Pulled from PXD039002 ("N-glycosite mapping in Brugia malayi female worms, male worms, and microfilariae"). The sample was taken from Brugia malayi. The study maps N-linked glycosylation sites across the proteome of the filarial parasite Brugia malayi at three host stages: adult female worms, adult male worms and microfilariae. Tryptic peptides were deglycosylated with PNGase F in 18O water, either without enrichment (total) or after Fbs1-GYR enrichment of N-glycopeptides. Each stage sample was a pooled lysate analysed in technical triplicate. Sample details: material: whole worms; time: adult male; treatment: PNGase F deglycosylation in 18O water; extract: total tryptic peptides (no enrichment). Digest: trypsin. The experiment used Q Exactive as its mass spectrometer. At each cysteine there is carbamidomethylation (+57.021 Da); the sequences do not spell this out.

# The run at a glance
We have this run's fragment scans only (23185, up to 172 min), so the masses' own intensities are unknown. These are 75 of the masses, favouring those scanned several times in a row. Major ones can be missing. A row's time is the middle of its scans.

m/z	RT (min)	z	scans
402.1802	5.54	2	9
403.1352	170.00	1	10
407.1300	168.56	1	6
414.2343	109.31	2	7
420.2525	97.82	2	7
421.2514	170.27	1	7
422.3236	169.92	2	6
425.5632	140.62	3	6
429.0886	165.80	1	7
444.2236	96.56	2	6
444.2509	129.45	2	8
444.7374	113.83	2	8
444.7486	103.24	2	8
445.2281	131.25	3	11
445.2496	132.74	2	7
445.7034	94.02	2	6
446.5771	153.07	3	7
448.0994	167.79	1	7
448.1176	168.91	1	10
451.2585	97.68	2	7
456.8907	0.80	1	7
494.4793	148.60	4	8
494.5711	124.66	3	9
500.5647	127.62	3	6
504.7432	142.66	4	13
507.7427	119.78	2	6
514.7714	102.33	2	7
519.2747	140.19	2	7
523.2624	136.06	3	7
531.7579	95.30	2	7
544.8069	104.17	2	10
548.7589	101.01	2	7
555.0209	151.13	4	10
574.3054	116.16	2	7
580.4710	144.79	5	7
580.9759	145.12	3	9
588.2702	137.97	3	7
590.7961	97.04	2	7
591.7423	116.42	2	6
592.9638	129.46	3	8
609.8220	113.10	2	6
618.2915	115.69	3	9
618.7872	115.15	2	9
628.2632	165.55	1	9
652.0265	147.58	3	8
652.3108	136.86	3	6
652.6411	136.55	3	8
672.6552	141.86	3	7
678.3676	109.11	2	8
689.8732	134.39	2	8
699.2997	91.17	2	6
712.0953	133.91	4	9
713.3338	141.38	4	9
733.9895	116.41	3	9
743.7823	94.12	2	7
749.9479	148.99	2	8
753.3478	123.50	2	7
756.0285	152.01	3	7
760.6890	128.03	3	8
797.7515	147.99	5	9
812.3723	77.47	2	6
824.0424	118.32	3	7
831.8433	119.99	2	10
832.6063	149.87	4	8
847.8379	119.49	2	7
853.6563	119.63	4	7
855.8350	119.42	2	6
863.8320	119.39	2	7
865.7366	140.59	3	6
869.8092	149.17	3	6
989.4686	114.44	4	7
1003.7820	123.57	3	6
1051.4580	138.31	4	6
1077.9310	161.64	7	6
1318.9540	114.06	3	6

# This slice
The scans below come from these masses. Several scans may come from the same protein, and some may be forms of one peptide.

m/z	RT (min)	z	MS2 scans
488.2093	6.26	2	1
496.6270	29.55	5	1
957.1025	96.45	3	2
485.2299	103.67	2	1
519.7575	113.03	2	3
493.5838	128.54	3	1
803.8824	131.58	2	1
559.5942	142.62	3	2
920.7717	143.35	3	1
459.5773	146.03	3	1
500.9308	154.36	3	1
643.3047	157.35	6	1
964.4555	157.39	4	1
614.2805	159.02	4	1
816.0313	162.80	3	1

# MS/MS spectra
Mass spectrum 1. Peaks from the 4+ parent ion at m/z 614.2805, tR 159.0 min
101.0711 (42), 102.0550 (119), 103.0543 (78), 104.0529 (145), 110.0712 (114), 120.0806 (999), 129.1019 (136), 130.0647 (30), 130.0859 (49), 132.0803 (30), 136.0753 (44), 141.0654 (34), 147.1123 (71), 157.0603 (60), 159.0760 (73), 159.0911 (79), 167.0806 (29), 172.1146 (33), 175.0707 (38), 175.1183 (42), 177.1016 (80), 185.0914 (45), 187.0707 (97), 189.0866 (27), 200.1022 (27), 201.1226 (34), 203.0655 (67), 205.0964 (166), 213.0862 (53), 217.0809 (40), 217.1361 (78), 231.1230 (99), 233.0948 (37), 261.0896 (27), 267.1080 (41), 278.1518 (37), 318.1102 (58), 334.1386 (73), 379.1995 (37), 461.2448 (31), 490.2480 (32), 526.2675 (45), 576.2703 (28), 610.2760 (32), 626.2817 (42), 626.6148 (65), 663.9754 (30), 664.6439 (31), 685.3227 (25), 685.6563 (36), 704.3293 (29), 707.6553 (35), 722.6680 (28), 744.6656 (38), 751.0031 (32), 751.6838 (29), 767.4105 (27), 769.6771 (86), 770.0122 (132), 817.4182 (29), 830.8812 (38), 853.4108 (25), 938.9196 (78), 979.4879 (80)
Suggested sequence: FGEMLSEDDGKHEPDLQFTMK, probability 99%
Explained peaks:
101.07 → imm(Q)
102.06 → imm(E)
104.05 → imm(M)
110.07 → imm(H)
120.08 → imm(F)
129.10 → y1-18
130.09 → y1-17
147.11 → y1
159.08 → int GE-28
177.10 → a2
185.09 → int PD-28
187.07 → int GE
189.09 → int SE-28
201.12 → int LS
205.10 → b2
213.09 → int PD
217.08 → int SE
233.09 → int TM
261.09 → int EM
267.11 → int HE
278.15 → y2
318.11 → int GEM
334.14 → b3
379.20 → y3
490.25 → y8(2+)
526.27 → y4
626.28 → y16(3+)
626.61 → y16(3+) isotope
663.98 → y17(3+)
707.66 → y18(3+)
767.41 → y6
769.68 → y20(3+)
770.01 → y20(3+) isotope
830.88 → y14(2+)
938.92 → y16(2+)
979.49 → y8

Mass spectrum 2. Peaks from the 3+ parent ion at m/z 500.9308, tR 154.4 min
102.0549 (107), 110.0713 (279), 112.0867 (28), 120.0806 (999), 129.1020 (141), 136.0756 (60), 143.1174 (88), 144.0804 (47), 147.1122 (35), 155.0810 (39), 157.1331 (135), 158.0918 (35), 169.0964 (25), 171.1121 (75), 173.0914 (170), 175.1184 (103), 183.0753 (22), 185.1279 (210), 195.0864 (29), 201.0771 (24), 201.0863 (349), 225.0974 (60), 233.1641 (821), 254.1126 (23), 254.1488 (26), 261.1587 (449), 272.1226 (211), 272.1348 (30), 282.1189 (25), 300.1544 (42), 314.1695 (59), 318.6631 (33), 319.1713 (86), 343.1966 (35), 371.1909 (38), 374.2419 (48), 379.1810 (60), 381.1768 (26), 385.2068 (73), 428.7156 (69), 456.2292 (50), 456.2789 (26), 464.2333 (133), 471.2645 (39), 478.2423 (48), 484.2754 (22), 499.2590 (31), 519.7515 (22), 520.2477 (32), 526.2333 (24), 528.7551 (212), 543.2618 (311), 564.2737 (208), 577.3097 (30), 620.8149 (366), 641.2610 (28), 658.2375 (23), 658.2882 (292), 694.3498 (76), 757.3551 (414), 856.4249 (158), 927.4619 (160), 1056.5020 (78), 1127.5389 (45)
Suggested sequence: LFLAEAVVDSHGSR, probability 99%
Explained peaks:
102.05 → imm(E)
110.07 → imm(H)
112.09 → imm(R-17)
120.08 → imm(F)
143.12 → int AV-28
157.13 → int LA-28
158.09 → y1-17
171.11 → int AV
173.09 → int AE-28
175.12 → y1
183.08 → int AE-18
185.13 → int LA
195.09 → int HG
201.09 → int AE
225.10 → int SH
233.16 → a2
254.11 → int AEA-18
261.16 → b2
272.12 → int AEA
272.13 → y5(2+)
282.12 → int SHG
300.15 → int EAV
314.17 → int LAE
319.17 → y3
371.19 → int AEAV
374.24 → b3
379.18 → y7(2+)
385.21 → int LAEA
428.72 → y8(2+)
456.23 → y4
464.23 → y9(2+)
519.75 → y10-18(2+)
526.23 → y5-17
528.76 → y10(2+)
543.26 → y5
564.27 → y11(2+)
620.81 → y12(2+)
641.26 → y6-17
658.29 → y6
694.35 → y13(2+)
757.36 → y7
856.42 → y8
927.46 → y9
1056.50 → y10
1127.54 → y11

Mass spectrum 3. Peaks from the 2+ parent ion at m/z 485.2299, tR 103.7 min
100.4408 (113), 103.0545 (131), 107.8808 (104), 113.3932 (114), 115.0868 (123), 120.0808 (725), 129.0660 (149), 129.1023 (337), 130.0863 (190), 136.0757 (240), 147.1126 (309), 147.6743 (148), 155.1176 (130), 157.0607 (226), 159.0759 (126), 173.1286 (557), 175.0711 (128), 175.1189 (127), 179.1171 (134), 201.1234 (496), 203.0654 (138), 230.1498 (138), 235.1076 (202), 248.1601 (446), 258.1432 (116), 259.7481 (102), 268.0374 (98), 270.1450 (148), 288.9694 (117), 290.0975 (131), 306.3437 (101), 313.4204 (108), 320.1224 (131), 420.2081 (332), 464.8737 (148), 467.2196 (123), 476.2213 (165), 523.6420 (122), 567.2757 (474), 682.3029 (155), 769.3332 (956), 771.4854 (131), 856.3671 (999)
Suggested sequence: LSSDFGDTK, probability 99%
Explained peaks:
120.08 → imm(F)
129.10 → y1-18
130.09 → y1-17
147.11 → y1
157.06 → int SS-18
173.13 → a2
175.07 → int SS
201.12 → b2
203.07 → int SD
230.15 → y2-18
248.16 → y2
270.15 → b3-18
290.10 → int SSD
320.12 → int DFG
420.21 → y4
476.22 → p-18(2+)
567.28 → y5
682.30 → y6
769.33 → y7
856.37 → y8

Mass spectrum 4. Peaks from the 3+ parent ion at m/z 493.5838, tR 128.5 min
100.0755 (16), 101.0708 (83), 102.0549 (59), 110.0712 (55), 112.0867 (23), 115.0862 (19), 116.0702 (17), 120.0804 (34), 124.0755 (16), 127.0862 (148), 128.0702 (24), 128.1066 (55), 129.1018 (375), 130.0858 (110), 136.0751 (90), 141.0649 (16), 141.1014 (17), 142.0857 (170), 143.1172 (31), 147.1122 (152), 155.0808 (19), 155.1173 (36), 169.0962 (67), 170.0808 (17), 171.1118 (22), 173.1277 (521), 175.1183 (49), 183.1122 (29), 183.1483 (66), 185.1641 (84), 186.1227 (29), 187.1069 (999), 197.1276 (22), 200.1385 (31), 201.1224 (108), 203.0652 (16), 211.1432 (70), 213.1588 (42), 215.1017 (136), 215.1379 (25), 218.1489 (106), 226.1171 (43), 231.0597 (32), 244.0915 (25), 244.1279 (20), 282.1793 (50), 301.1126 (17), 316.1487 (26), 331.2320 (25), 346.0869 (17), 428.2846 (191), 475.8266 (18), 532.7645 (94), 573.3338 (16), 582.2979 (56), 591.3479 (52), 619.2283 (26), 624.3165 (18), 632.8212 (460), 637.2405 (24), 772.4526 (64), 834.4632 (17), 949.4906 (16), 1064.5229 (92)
Suggested sequence: DVTVDDDKYPLAK, probability 99%
Explained peaks:
129.10 → y1-18
130.09 → y1-17
136.08 → imm(Y)
147.11 → y1
183.15 → int PL-28
187.11 → a2
200.14 → y2-18
201.12 → y2-17
203.07 → int DD-28
211.14 → int PL
215.10 → b2
218.15 → y2
231.06 → int DD
244.13 → int DK
282.18 → int PLA
316.15 → b3
331.23 → y3
346.09 → int DDD
428.28 → y4
532.76 → y9(2+)
582.30 → y10(2+)
591.35 → y5
632.82 → y11(2+)
834.46 → y7
949.49 → y8
1064.52 → y9

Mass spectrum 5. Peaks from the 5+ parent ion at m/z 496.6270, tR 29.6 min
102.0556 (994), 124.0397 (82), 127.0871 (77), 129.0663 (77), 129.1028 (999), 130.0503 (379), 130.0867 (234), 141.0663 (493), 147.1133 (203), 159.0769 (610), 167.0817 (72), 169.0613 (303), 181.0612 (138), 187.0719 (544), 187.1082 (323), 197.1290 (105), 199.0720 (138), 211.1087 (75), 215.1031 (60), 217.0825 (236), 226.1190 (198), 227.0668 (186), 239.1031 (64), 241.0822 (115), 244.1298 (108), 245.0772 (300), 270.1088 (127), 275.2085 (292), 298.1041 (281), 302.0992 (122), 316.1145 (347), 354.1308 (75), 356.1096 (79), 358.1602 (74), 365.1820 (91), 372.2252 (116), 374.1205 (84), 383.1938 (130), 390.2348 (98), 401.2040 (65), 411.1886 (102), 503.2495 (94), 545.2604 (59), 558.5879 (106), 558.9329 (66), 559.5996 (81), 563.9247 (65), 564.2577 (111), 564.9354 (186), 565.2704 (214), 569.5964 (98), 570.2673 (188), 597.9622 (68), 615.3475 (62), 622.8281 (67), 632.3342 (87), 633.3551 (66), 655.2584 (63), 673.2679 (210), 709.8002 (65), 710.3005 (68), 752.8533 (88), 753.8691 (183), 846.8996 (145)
Suggested sequence: none found

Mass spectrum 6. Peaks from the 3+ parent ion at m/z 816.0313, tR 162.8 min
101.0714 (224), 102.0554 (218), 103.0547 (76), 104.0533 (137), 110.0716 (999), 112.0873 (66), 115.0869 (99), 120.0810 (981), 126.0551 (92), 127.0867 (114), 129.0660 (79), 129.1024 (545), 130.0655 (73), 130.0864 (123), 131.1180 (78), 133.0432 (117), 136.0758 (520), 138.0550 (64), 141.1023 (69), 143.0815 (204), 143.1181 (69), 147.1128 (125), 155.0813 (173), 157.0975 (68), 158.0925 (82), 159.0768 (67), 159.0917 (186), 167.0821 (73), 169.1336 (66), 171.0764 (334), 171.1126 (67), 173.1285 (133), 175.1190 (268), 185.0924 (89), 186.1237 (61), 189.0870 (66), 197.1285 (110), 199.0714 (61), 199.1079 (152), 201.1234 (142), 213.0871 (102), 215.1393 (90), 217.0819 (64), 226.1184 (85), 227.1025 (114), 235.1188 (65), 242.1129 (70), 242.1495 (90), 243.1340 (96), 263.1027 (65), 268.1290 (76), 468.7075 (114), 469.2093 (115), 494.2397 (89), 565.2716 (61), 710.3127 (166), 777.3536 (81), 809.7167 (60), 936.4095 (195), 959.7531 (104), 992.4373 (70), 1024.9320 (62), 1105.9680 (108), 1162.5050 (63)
Suggested sequence: HANDALQDMMDLVNTPDFENR, probability 25%
Explained peaks:
101.07 → imm(Q)
102.06 → imm(E)
104.05 → imm(M)
110.07 → imm(H)
112.09 → imm(R-17)
120.08 → imm(F)
158.09 → y1-17
175.12 → y1
565.27 → y4
777.35 → y6
992.44 → y8

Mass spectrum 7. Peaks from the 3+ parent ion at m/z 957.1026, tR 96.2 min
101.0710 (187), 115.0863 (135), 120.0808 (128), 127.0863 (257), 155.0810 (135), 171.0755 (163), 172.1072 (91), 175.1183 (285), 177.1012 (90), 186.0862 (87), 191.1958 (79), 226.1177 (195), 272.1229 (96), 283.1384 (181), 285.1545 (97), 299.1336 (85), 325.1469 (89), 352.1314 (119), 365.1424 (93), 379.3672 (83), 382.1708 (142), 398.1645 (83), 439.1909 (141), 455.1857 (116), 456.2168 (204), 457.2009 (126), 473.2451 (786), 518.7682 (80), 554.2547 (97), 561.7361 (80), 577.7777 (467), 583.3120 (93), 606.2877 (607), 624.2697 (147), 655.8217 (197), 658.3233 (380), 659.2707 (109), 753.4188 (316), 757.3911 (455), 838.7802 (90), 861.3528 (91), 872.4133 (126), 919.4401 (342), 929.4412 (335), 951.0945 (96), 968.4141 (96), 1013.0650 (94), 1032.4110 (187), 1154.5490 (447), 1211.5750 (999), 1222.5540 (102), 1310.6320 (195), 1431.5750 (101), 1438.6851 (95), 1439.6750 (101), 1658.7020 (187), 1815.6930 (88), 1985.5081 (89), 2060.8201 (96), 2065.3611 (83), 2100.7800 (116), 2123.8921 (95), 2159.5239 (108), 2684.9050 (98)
Suggested sequence: not identified

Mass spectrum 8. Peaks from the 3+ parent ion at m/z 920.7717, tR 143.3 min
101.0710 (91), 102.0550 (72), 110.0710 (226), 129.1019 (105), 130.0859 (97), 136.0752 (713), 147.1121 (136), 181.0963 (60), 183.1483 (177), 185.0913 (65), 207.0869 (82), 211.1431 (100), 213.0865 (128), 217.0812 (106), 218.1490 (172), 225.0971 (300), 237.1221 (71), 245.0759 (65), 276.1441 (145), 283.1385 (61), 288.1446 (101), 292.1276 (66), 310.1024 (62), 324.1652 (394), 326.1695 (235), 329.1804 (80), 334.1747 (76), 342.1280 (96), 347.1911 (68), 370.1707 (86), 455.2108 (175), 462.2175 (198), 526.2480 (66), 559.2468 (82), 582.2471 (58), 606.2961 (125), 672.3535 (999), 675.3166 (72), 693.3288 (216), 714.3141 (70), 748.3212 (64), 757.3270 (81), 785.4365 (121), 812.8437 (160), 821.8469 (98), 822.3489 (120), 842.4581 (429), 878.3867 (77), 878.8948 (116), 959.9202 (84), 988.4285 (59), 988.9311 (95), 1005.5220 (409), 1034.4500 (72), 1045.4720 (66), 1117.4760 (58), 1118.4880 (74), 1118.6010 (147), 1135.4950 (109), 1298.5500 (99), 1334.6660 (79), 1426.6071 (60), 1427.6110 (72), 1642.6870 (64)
Suggested sequence: HSVPGQSPDETYQSEIYGIPIDEAK, probability 99%
Explained peaks:
101.07 → imm(Q)
102.06 → imm(E)
110.07 → imm(H)
129.10 → y1-18
130.09 → y1-17
136.08 → imm(Y)
147.11 → y1
183.15 → int IP-28
185.09 → int SP
207.09 → b2-18
211.14 → int IP
213.09 → int PD
217.08 → int SE
218.15 → y2
225.10 → b2
245.08 → int DE
283.14 → int PGQ
292.13 → int YQ
324.17 → b3
326.17 → int PID
329.18 → y3-18
334.17 → int IYG
342.13 → int PDE
347.19 → y3
370.17 → int PGQS
455.21 → int PIDE
462.22 → y4
526.25 → int PIDEA
559.25 → b11-18(2+)
582.25 → int PGQSPD
606.30 → b6
672.35 → y6
675.32 → b7-18
693.33 → b7
748.32 → b14-18(2+)
757.33 → b14(2+)
785.44 → y7
812.84 → b15-18(2+)
821.85 → b15(2+)
822.35 → b15(2+) isotope
842.46 → y8
878.39 → b16(2+)
878.89 → b16(2+) isotope
959.92 → b17(2+)
988.43 → b18(2+)
988.93 → b18(2+) isotope
1005.52 → y9
1034.45 → b10
1117.48 → b11-18
1118.49 → b11-18 isotope
1118.60 → y10
1135.50 → b11
1298.55 → b12
1334.67 → y12
1426.61 → b13
1427.61 → b13 isotope
1642.69 → b15

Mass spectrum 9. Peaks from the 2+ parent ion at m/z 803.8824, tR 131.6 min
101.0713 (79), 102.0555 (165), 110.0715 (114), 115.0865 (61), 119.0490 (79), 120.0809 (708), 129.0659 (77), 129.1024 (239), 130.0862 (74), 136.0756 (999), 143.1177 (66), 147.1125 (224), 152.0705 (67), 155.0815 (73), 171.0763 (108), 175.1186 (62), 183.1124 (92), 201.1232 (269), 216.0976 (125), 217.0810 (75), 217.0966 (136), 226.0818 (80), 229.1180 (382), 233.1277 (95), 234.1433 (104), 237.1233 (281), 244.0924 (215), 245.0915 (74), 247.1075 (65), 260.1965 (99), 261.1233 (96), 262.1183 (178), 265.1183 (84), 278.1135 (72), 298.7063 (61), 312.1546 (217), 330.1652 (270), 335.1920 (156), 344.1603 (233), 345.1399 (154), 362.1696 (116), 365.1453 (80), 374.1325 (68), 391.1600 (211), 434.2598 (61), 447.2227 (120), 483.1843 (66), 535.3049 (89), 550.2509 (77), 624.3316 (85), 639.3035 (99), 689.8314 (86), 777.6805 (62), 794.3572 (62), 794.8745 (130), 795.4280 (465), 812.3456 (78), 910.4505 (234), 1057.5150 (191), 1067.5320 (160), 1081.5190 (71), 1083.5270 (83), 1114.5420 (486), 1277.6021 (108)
Suggested sequence: LDTYGFDPYTVTSK, probability 99%
Explained peaks:
120.08 → imm(F)
129.10 → y1-18
130.09 → y1-17
136.08 → imm(Y)
147.11 → y1
201.12 → a2
217.08 → int DT
229.12 → b2
233.13 → int PY-28
234.14 → y2
237.12 → int TY-28
247.11 → int TY-18
261.12 → int PY
265.12 → int TY
312.15 → b3-18
330.17 → b3
335.19 → y3
344.16 → int PYT-18
362.17 → int PYT
434.26 → y4
483.18 → int YGFD
535.30 → y5
550.25 → b5
639.30 → y11(2+)
689.83 → y12(2+)
794.87 → p-18(2+)
795.43 → y7
812.35 → b7
910.45 → y8
1057.52 → y9
1114.54 → y10
1277.60 → y11

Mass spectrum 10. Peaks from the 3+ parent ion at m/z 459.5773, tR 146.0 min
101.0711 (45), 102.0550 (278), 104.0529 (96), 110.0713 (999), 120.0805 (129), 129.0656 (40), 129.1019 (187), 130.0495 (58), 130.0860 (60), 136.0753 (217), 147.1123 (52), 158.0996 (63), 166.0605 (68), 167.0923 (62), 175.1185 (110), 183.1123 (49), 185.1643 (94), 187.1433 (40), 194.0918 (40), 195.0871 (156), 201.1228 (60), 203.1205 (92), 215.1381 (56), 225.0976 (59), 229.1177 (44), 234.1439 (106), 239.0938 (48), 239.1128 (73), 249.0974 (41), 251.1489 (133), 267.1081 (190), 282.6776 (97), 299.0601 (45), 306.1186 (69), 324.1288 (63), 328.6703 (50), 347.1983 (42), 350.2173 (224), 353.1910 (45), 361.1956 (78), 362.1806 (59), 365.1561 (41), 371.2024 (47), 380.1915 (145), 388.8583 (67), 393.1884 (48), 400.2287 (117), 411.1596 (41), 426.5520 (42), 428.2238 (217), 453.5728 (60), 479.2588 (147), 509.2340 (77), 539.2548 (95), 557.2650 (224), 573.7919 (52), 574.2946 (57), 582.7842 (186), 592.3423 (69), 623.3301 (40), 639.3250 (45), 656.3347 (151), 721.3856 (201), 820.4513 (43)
Suggested sequence: VLHEIEVEGHSK, probability 99%
Explained peaks:
102.06 → imm(E)
110.07 → imm(H)
129.10 → y1-18
130.09 → y1-17
147.11 → y1
167.09 → int GH-28
185.16 → a2
195.09 → int GH
201.12 → int EV-28
225.10 → int HS
229.12 → int EV
234.14 → y2
239.11 → int HE-28
249.10 → int HE-18
251.15 → int LH
267.11 → int HE
306.12 → int EGH-18
324.13 → int EGH
328.67 → y6(2+)
350.22 → b3
353.19 → y3-18
361.20 → b6(2+)
362.18 → int LHE-18
371.20 → y3
380.19 → int LHE
388.86 → y10(3+)
393.19 → y7(2+)
411.16 → int EGHS
426.55 → y11(3+)
428.22 → y4
453.57 → p-18(3+)
479.26 → b4
509.23 → int HEIE
539.25 → y5-18
557.27 → y5
582.78 → y10(2+)
592.34 → b5
639.33 → y11(2+)
656.33 → y6
721.39 → b6
820.45 → b7

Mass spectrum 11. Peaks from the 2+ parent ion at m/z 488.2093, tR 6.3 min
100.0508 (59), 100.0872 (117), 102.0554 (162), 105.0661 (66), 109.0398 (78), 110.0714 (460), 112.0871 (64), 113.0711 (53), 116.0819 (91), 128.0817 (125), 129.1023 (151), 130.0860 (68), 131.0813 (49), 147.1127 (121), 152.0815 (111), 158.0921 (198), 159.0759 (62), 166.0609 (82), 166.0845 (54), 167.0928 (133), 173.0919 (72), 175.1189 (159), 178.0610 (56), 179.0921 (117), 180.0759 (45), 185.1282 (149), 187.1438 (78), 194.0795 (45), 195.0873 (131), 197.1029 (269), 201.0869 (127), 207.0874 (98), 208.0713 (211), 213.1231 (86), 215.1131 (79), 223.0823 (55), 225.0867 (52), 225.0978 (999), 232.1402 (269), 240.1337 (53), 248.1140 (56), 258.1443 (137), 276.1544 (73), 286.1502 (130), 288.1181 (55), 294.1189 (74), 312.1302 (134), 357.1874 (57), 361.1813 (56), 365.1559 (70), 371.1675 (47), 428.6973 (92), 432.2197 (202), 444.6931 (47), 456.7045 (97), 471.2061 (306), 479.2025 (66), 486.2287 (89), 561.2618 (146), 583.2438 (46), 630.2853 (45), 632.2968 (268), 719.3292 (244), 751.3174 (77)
Suggested sequence: unassigned

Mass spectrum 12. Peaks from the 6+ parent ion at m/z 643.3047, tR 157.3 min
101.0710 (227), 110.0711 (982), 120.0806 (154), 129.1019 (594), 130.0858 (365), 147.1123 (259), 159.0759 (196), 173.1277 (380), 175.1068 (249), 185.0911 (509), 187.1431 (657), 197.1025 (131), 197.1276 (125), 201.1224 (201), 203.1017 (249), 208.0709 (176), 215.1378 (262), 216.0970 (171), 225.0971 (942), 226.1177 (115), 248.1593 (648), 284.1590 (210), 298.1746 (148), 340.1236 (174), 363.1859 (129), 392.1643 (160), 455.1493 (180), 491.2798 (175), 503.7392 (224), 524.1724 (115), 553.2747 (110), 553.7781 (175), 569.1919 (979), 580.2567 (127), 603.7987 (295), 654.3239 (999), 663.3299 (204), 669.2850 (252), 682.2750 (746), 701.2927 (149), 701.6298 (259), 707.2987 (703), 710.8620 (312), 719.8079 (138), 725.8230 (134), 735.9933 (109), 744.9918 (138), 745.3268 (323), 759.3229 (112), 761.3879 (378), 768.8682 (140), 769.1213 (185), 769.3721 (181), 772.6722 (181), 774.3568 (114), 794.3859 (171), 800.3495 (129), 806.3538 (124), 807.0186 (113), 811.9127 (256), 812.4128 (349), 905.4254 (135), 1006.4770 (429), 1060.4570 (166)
Suggested sequence: SHDDNLTGGSIDTHHSTETNITTITTVTNQGDKDTK, probability 99%
Explained peaks:
101.07 → imm(Q)
110.07 → imm(H)
129.10 → y1-18
130.09 → y1-17
147.11 → y1
159.08 → int TG
173.13 → int SI-28
175.11 → int TT-28
185.09 → int TT-18
187.14 → int LT-28
197.10 → a2
197.13 → int LT-18
201.12 → int SI
203.10 → int TT
215.14 → int LT
216.10 → int TN
225.10 → b2
248.16 → y2
340.12 → b3
363.19 → y3
392.16 → b7(2+)
455.15 → b4
491.28 → y4
503.74 → y9(2+)
553.27 → y10(2+)
569.19 → b5
603.80 → y11(2+)
654.32 → y12(2+)
663.33 → y6
669.29 → b19(3+)
682.28 → b6
707.30 → b20(3+)
710.86 → y13(2+)
744.99 → b21(3+)
745.33 → b21(3+) isotope
761.39 → y14(2+)
774.36 → y7-17
811.91 → y15(2+)
812.41 → y15(2+) isotope
905.43 → y8
1006.48 → y9

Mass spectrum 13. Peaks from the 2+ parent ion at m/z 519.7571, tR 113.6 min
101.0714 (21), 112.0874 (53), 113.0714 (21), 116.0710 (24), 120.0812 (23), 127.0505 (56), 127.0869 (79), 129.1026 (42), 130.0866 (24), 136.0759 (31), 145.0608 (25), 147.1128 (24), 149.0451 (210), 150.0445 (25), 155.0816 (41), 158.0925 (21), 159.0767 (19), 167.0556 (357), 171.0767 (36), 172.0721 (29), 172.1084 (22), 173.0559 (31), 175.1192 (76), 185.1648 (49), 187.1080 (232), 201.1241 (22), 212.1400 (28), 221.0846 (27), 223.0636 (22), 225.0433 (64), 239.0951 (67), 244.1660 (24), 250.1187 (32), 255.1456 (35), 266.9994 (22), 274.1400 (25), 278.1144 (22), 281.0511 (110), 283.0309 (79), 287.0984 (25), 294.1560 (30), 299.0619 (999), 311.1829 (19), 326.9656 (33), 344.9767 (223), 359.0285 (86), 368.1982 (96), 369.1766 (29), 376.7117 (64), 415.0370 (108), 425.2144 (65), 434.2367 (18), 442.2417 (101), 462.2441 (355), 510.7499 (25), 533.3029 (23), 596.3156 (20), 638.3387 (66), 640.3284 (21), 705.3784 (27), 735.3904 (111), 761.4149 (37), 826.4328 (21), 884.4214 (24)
Suggested sequence: no confident match

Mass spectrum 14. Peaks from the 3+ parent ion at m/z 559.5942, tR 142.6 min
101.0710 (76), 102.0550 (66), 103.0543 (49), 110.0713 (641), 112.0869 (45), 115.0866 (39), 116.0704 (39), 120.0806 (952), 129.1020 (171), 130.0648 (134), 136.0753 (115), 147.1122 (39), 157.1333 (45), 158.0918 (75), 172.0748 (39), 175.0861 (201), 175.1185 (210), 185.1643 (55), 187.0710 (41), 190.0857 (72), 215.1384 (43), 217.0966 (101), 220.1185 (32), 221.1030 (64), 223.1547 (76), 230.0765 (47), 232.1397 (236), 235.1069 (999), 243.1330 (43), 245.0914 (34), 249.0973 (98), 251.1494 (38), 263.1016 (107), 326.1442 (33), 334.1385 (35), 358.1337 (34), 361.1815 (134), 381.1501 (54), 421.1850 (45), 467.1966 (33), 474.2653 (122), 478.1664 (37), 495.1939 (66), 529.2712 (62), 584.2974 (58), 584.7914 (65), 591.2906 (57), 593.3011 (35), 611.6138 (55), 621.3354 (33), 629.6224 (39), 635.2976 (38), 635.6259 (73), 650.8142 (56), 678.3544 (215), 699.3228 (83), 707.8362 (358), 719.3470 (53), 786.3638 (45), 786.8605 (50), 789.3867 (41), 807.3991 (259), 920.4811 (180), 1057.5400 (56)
Suggested sequence: DFNDQHIEGFIEGR, probability 99%
Explained peaks:
101.07 → imm(Q)
102.06 → imm(E)
110.07 → imm(H)
112.09 → imm(R-17)
120.08 → imm(F)
158.09 → y1-17
175.12 → y1
187.07 → int EG
215.14 → int IE-28
223.15 → int HI-28
230.08 → int ND
232.14 → y2
235.11 → a2
243.13 → int IE
245.09 → b2-18
251.15 → int HI
263.10 → b2
334.14 → int EGF
358.13 → int NDQ
361.18 → y3
381.15 → int DQH
474.27 → y4
495.19 → int NDQH
529.27 → y9(2+)
584.30 → y10-18(2+)
584.79 → y10-17(2+)
593.30 → y10(2+)
621.34 → y5
650.81 → y11(2+)
678.35 → y6
699.32 → y12-17(2+)
707.84 → y12(2+)
789.39 → y7-18
807.40 → y7
920.48 → y8
1057.54 → y9

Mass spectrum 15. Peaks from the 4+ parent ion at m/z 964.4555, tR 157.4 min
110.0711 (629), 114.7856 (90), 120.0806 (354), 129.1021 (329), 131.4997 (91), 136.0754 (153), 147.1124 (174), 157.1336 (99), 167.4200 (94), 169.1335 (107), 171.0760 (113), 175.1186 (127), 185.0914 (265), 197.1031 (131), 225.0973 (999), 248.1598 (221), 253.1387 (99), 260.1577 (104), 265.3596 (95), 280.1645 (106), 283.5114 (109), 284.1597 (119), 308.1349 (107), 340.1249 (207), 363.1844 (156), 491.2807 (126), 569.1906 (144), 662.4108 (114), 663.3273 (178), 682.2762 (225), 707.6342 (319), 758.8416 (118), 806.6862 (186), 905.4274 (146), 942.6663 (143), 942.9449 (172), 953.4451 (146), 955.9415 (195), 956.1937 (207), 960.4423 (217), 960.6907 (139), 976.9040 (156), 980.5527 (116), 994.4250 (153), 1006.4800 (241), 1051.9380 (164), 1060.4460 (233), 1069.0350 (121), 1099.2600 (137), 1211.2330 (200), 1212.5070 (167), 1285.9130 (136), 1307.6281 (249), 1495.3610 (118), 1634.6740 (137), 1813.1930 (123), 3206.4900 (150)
The same neutral mass as scan 12, at another charge and at about the same time. Recurring here: scan 12's b6, y1, y2, y3, y4, y6, y8 and y9.
Suggested sequence: SHDDNLTGGSIDTHHSTETNITTITTVTNQGDKDTK, probability 90%
Explained peaks:
110.07 → imm(H)
129.10 → y1-18
147.11 → y1
197.10 → a2
225.10 → b2
248.16 → y2
340.12 → b3
363.18 → y3
491.28 → y4
569.19 → b5
663.33 → y6
682.28 → b6
905.43 → y8
994.43 → b19-18(2+)
1006.48 → y9
1051.94 → b20-17(2+)
1060.45 → b20(2+)
1212.51 → b12
1307.63 → y12

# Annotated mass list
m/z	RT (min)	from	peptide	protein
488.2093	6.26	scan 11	unknown	-
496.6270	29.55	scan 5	unknown	-
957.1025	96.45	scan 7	unknown	-
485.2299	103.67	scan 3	LSSDFGDTK	Oxidored_FMN domain-containing protein (A0A4E9ETA3)
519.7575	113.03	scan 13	unknown	-
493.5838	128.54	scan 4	DVTVDDDKYPLAK	Oxidored_FMN domain-containing protein (A0A4E9ETA3)
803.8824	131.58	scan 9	LDTYGFDPYTVTSK	Bma-frm-4
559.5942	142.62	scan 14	DFNDQHIEGFIEGR	Oxidored_FMN domain-containing protein (A0A4E9ETA3)
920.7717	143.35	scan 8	HSVPGQSPDETYQSEIYGIPIDEAK	Oxidored_FMN domain-containing protein (A0A4E9ETA3)
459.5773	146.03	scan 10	VLHEIEVEGHSK	Bma-frm-4
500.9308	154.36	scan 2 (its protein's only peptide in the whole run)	LFLAEAVVDSHGSR	Bm1_50170 (rests on one peptide)
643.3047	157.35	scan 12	SHDDNLTGGSIDTHHSTETNITTITTVTNQGDKDTK	Oxidored_FMN domain-containing protein (A0A4E9ETA3)
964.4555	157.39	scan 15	SHDDNLTGGSIDTHHSTETNITTITTVTNQGDKDTK	Oxidored_FMN domain-containing protein (A0A4E9ETA3)
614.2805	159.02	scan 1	FGEMLSEDDGKHEPDLQFTMK	Oxidored_FMN domain-containing protein (A0A4E9ETA3)
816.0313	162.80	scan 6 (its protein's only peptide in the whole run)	HANDALQDMMDLVNTPDFENR (only a guess)	bma-strl-1.1, if the peptide is right (rests on one peptide)

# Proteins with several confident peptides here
- Scans 1, 3, 4, 8, 12, 14 and 15: 6 peptides of Oxidored_FMN domain-containing protein (Bm7866, A0A4E9ETA3). These scans cover residues 872-898, 946-970, 1033-1053, 1081-1089 and 1101-1136 of its 1158 residues.
- Scans 9 and 10: 2 peptides of BMA-FRM-4, isoform f (Bma-frm-4, A0A1I9G3C5). These scans cover residues 213-226 and 371-382 of its 646 residues.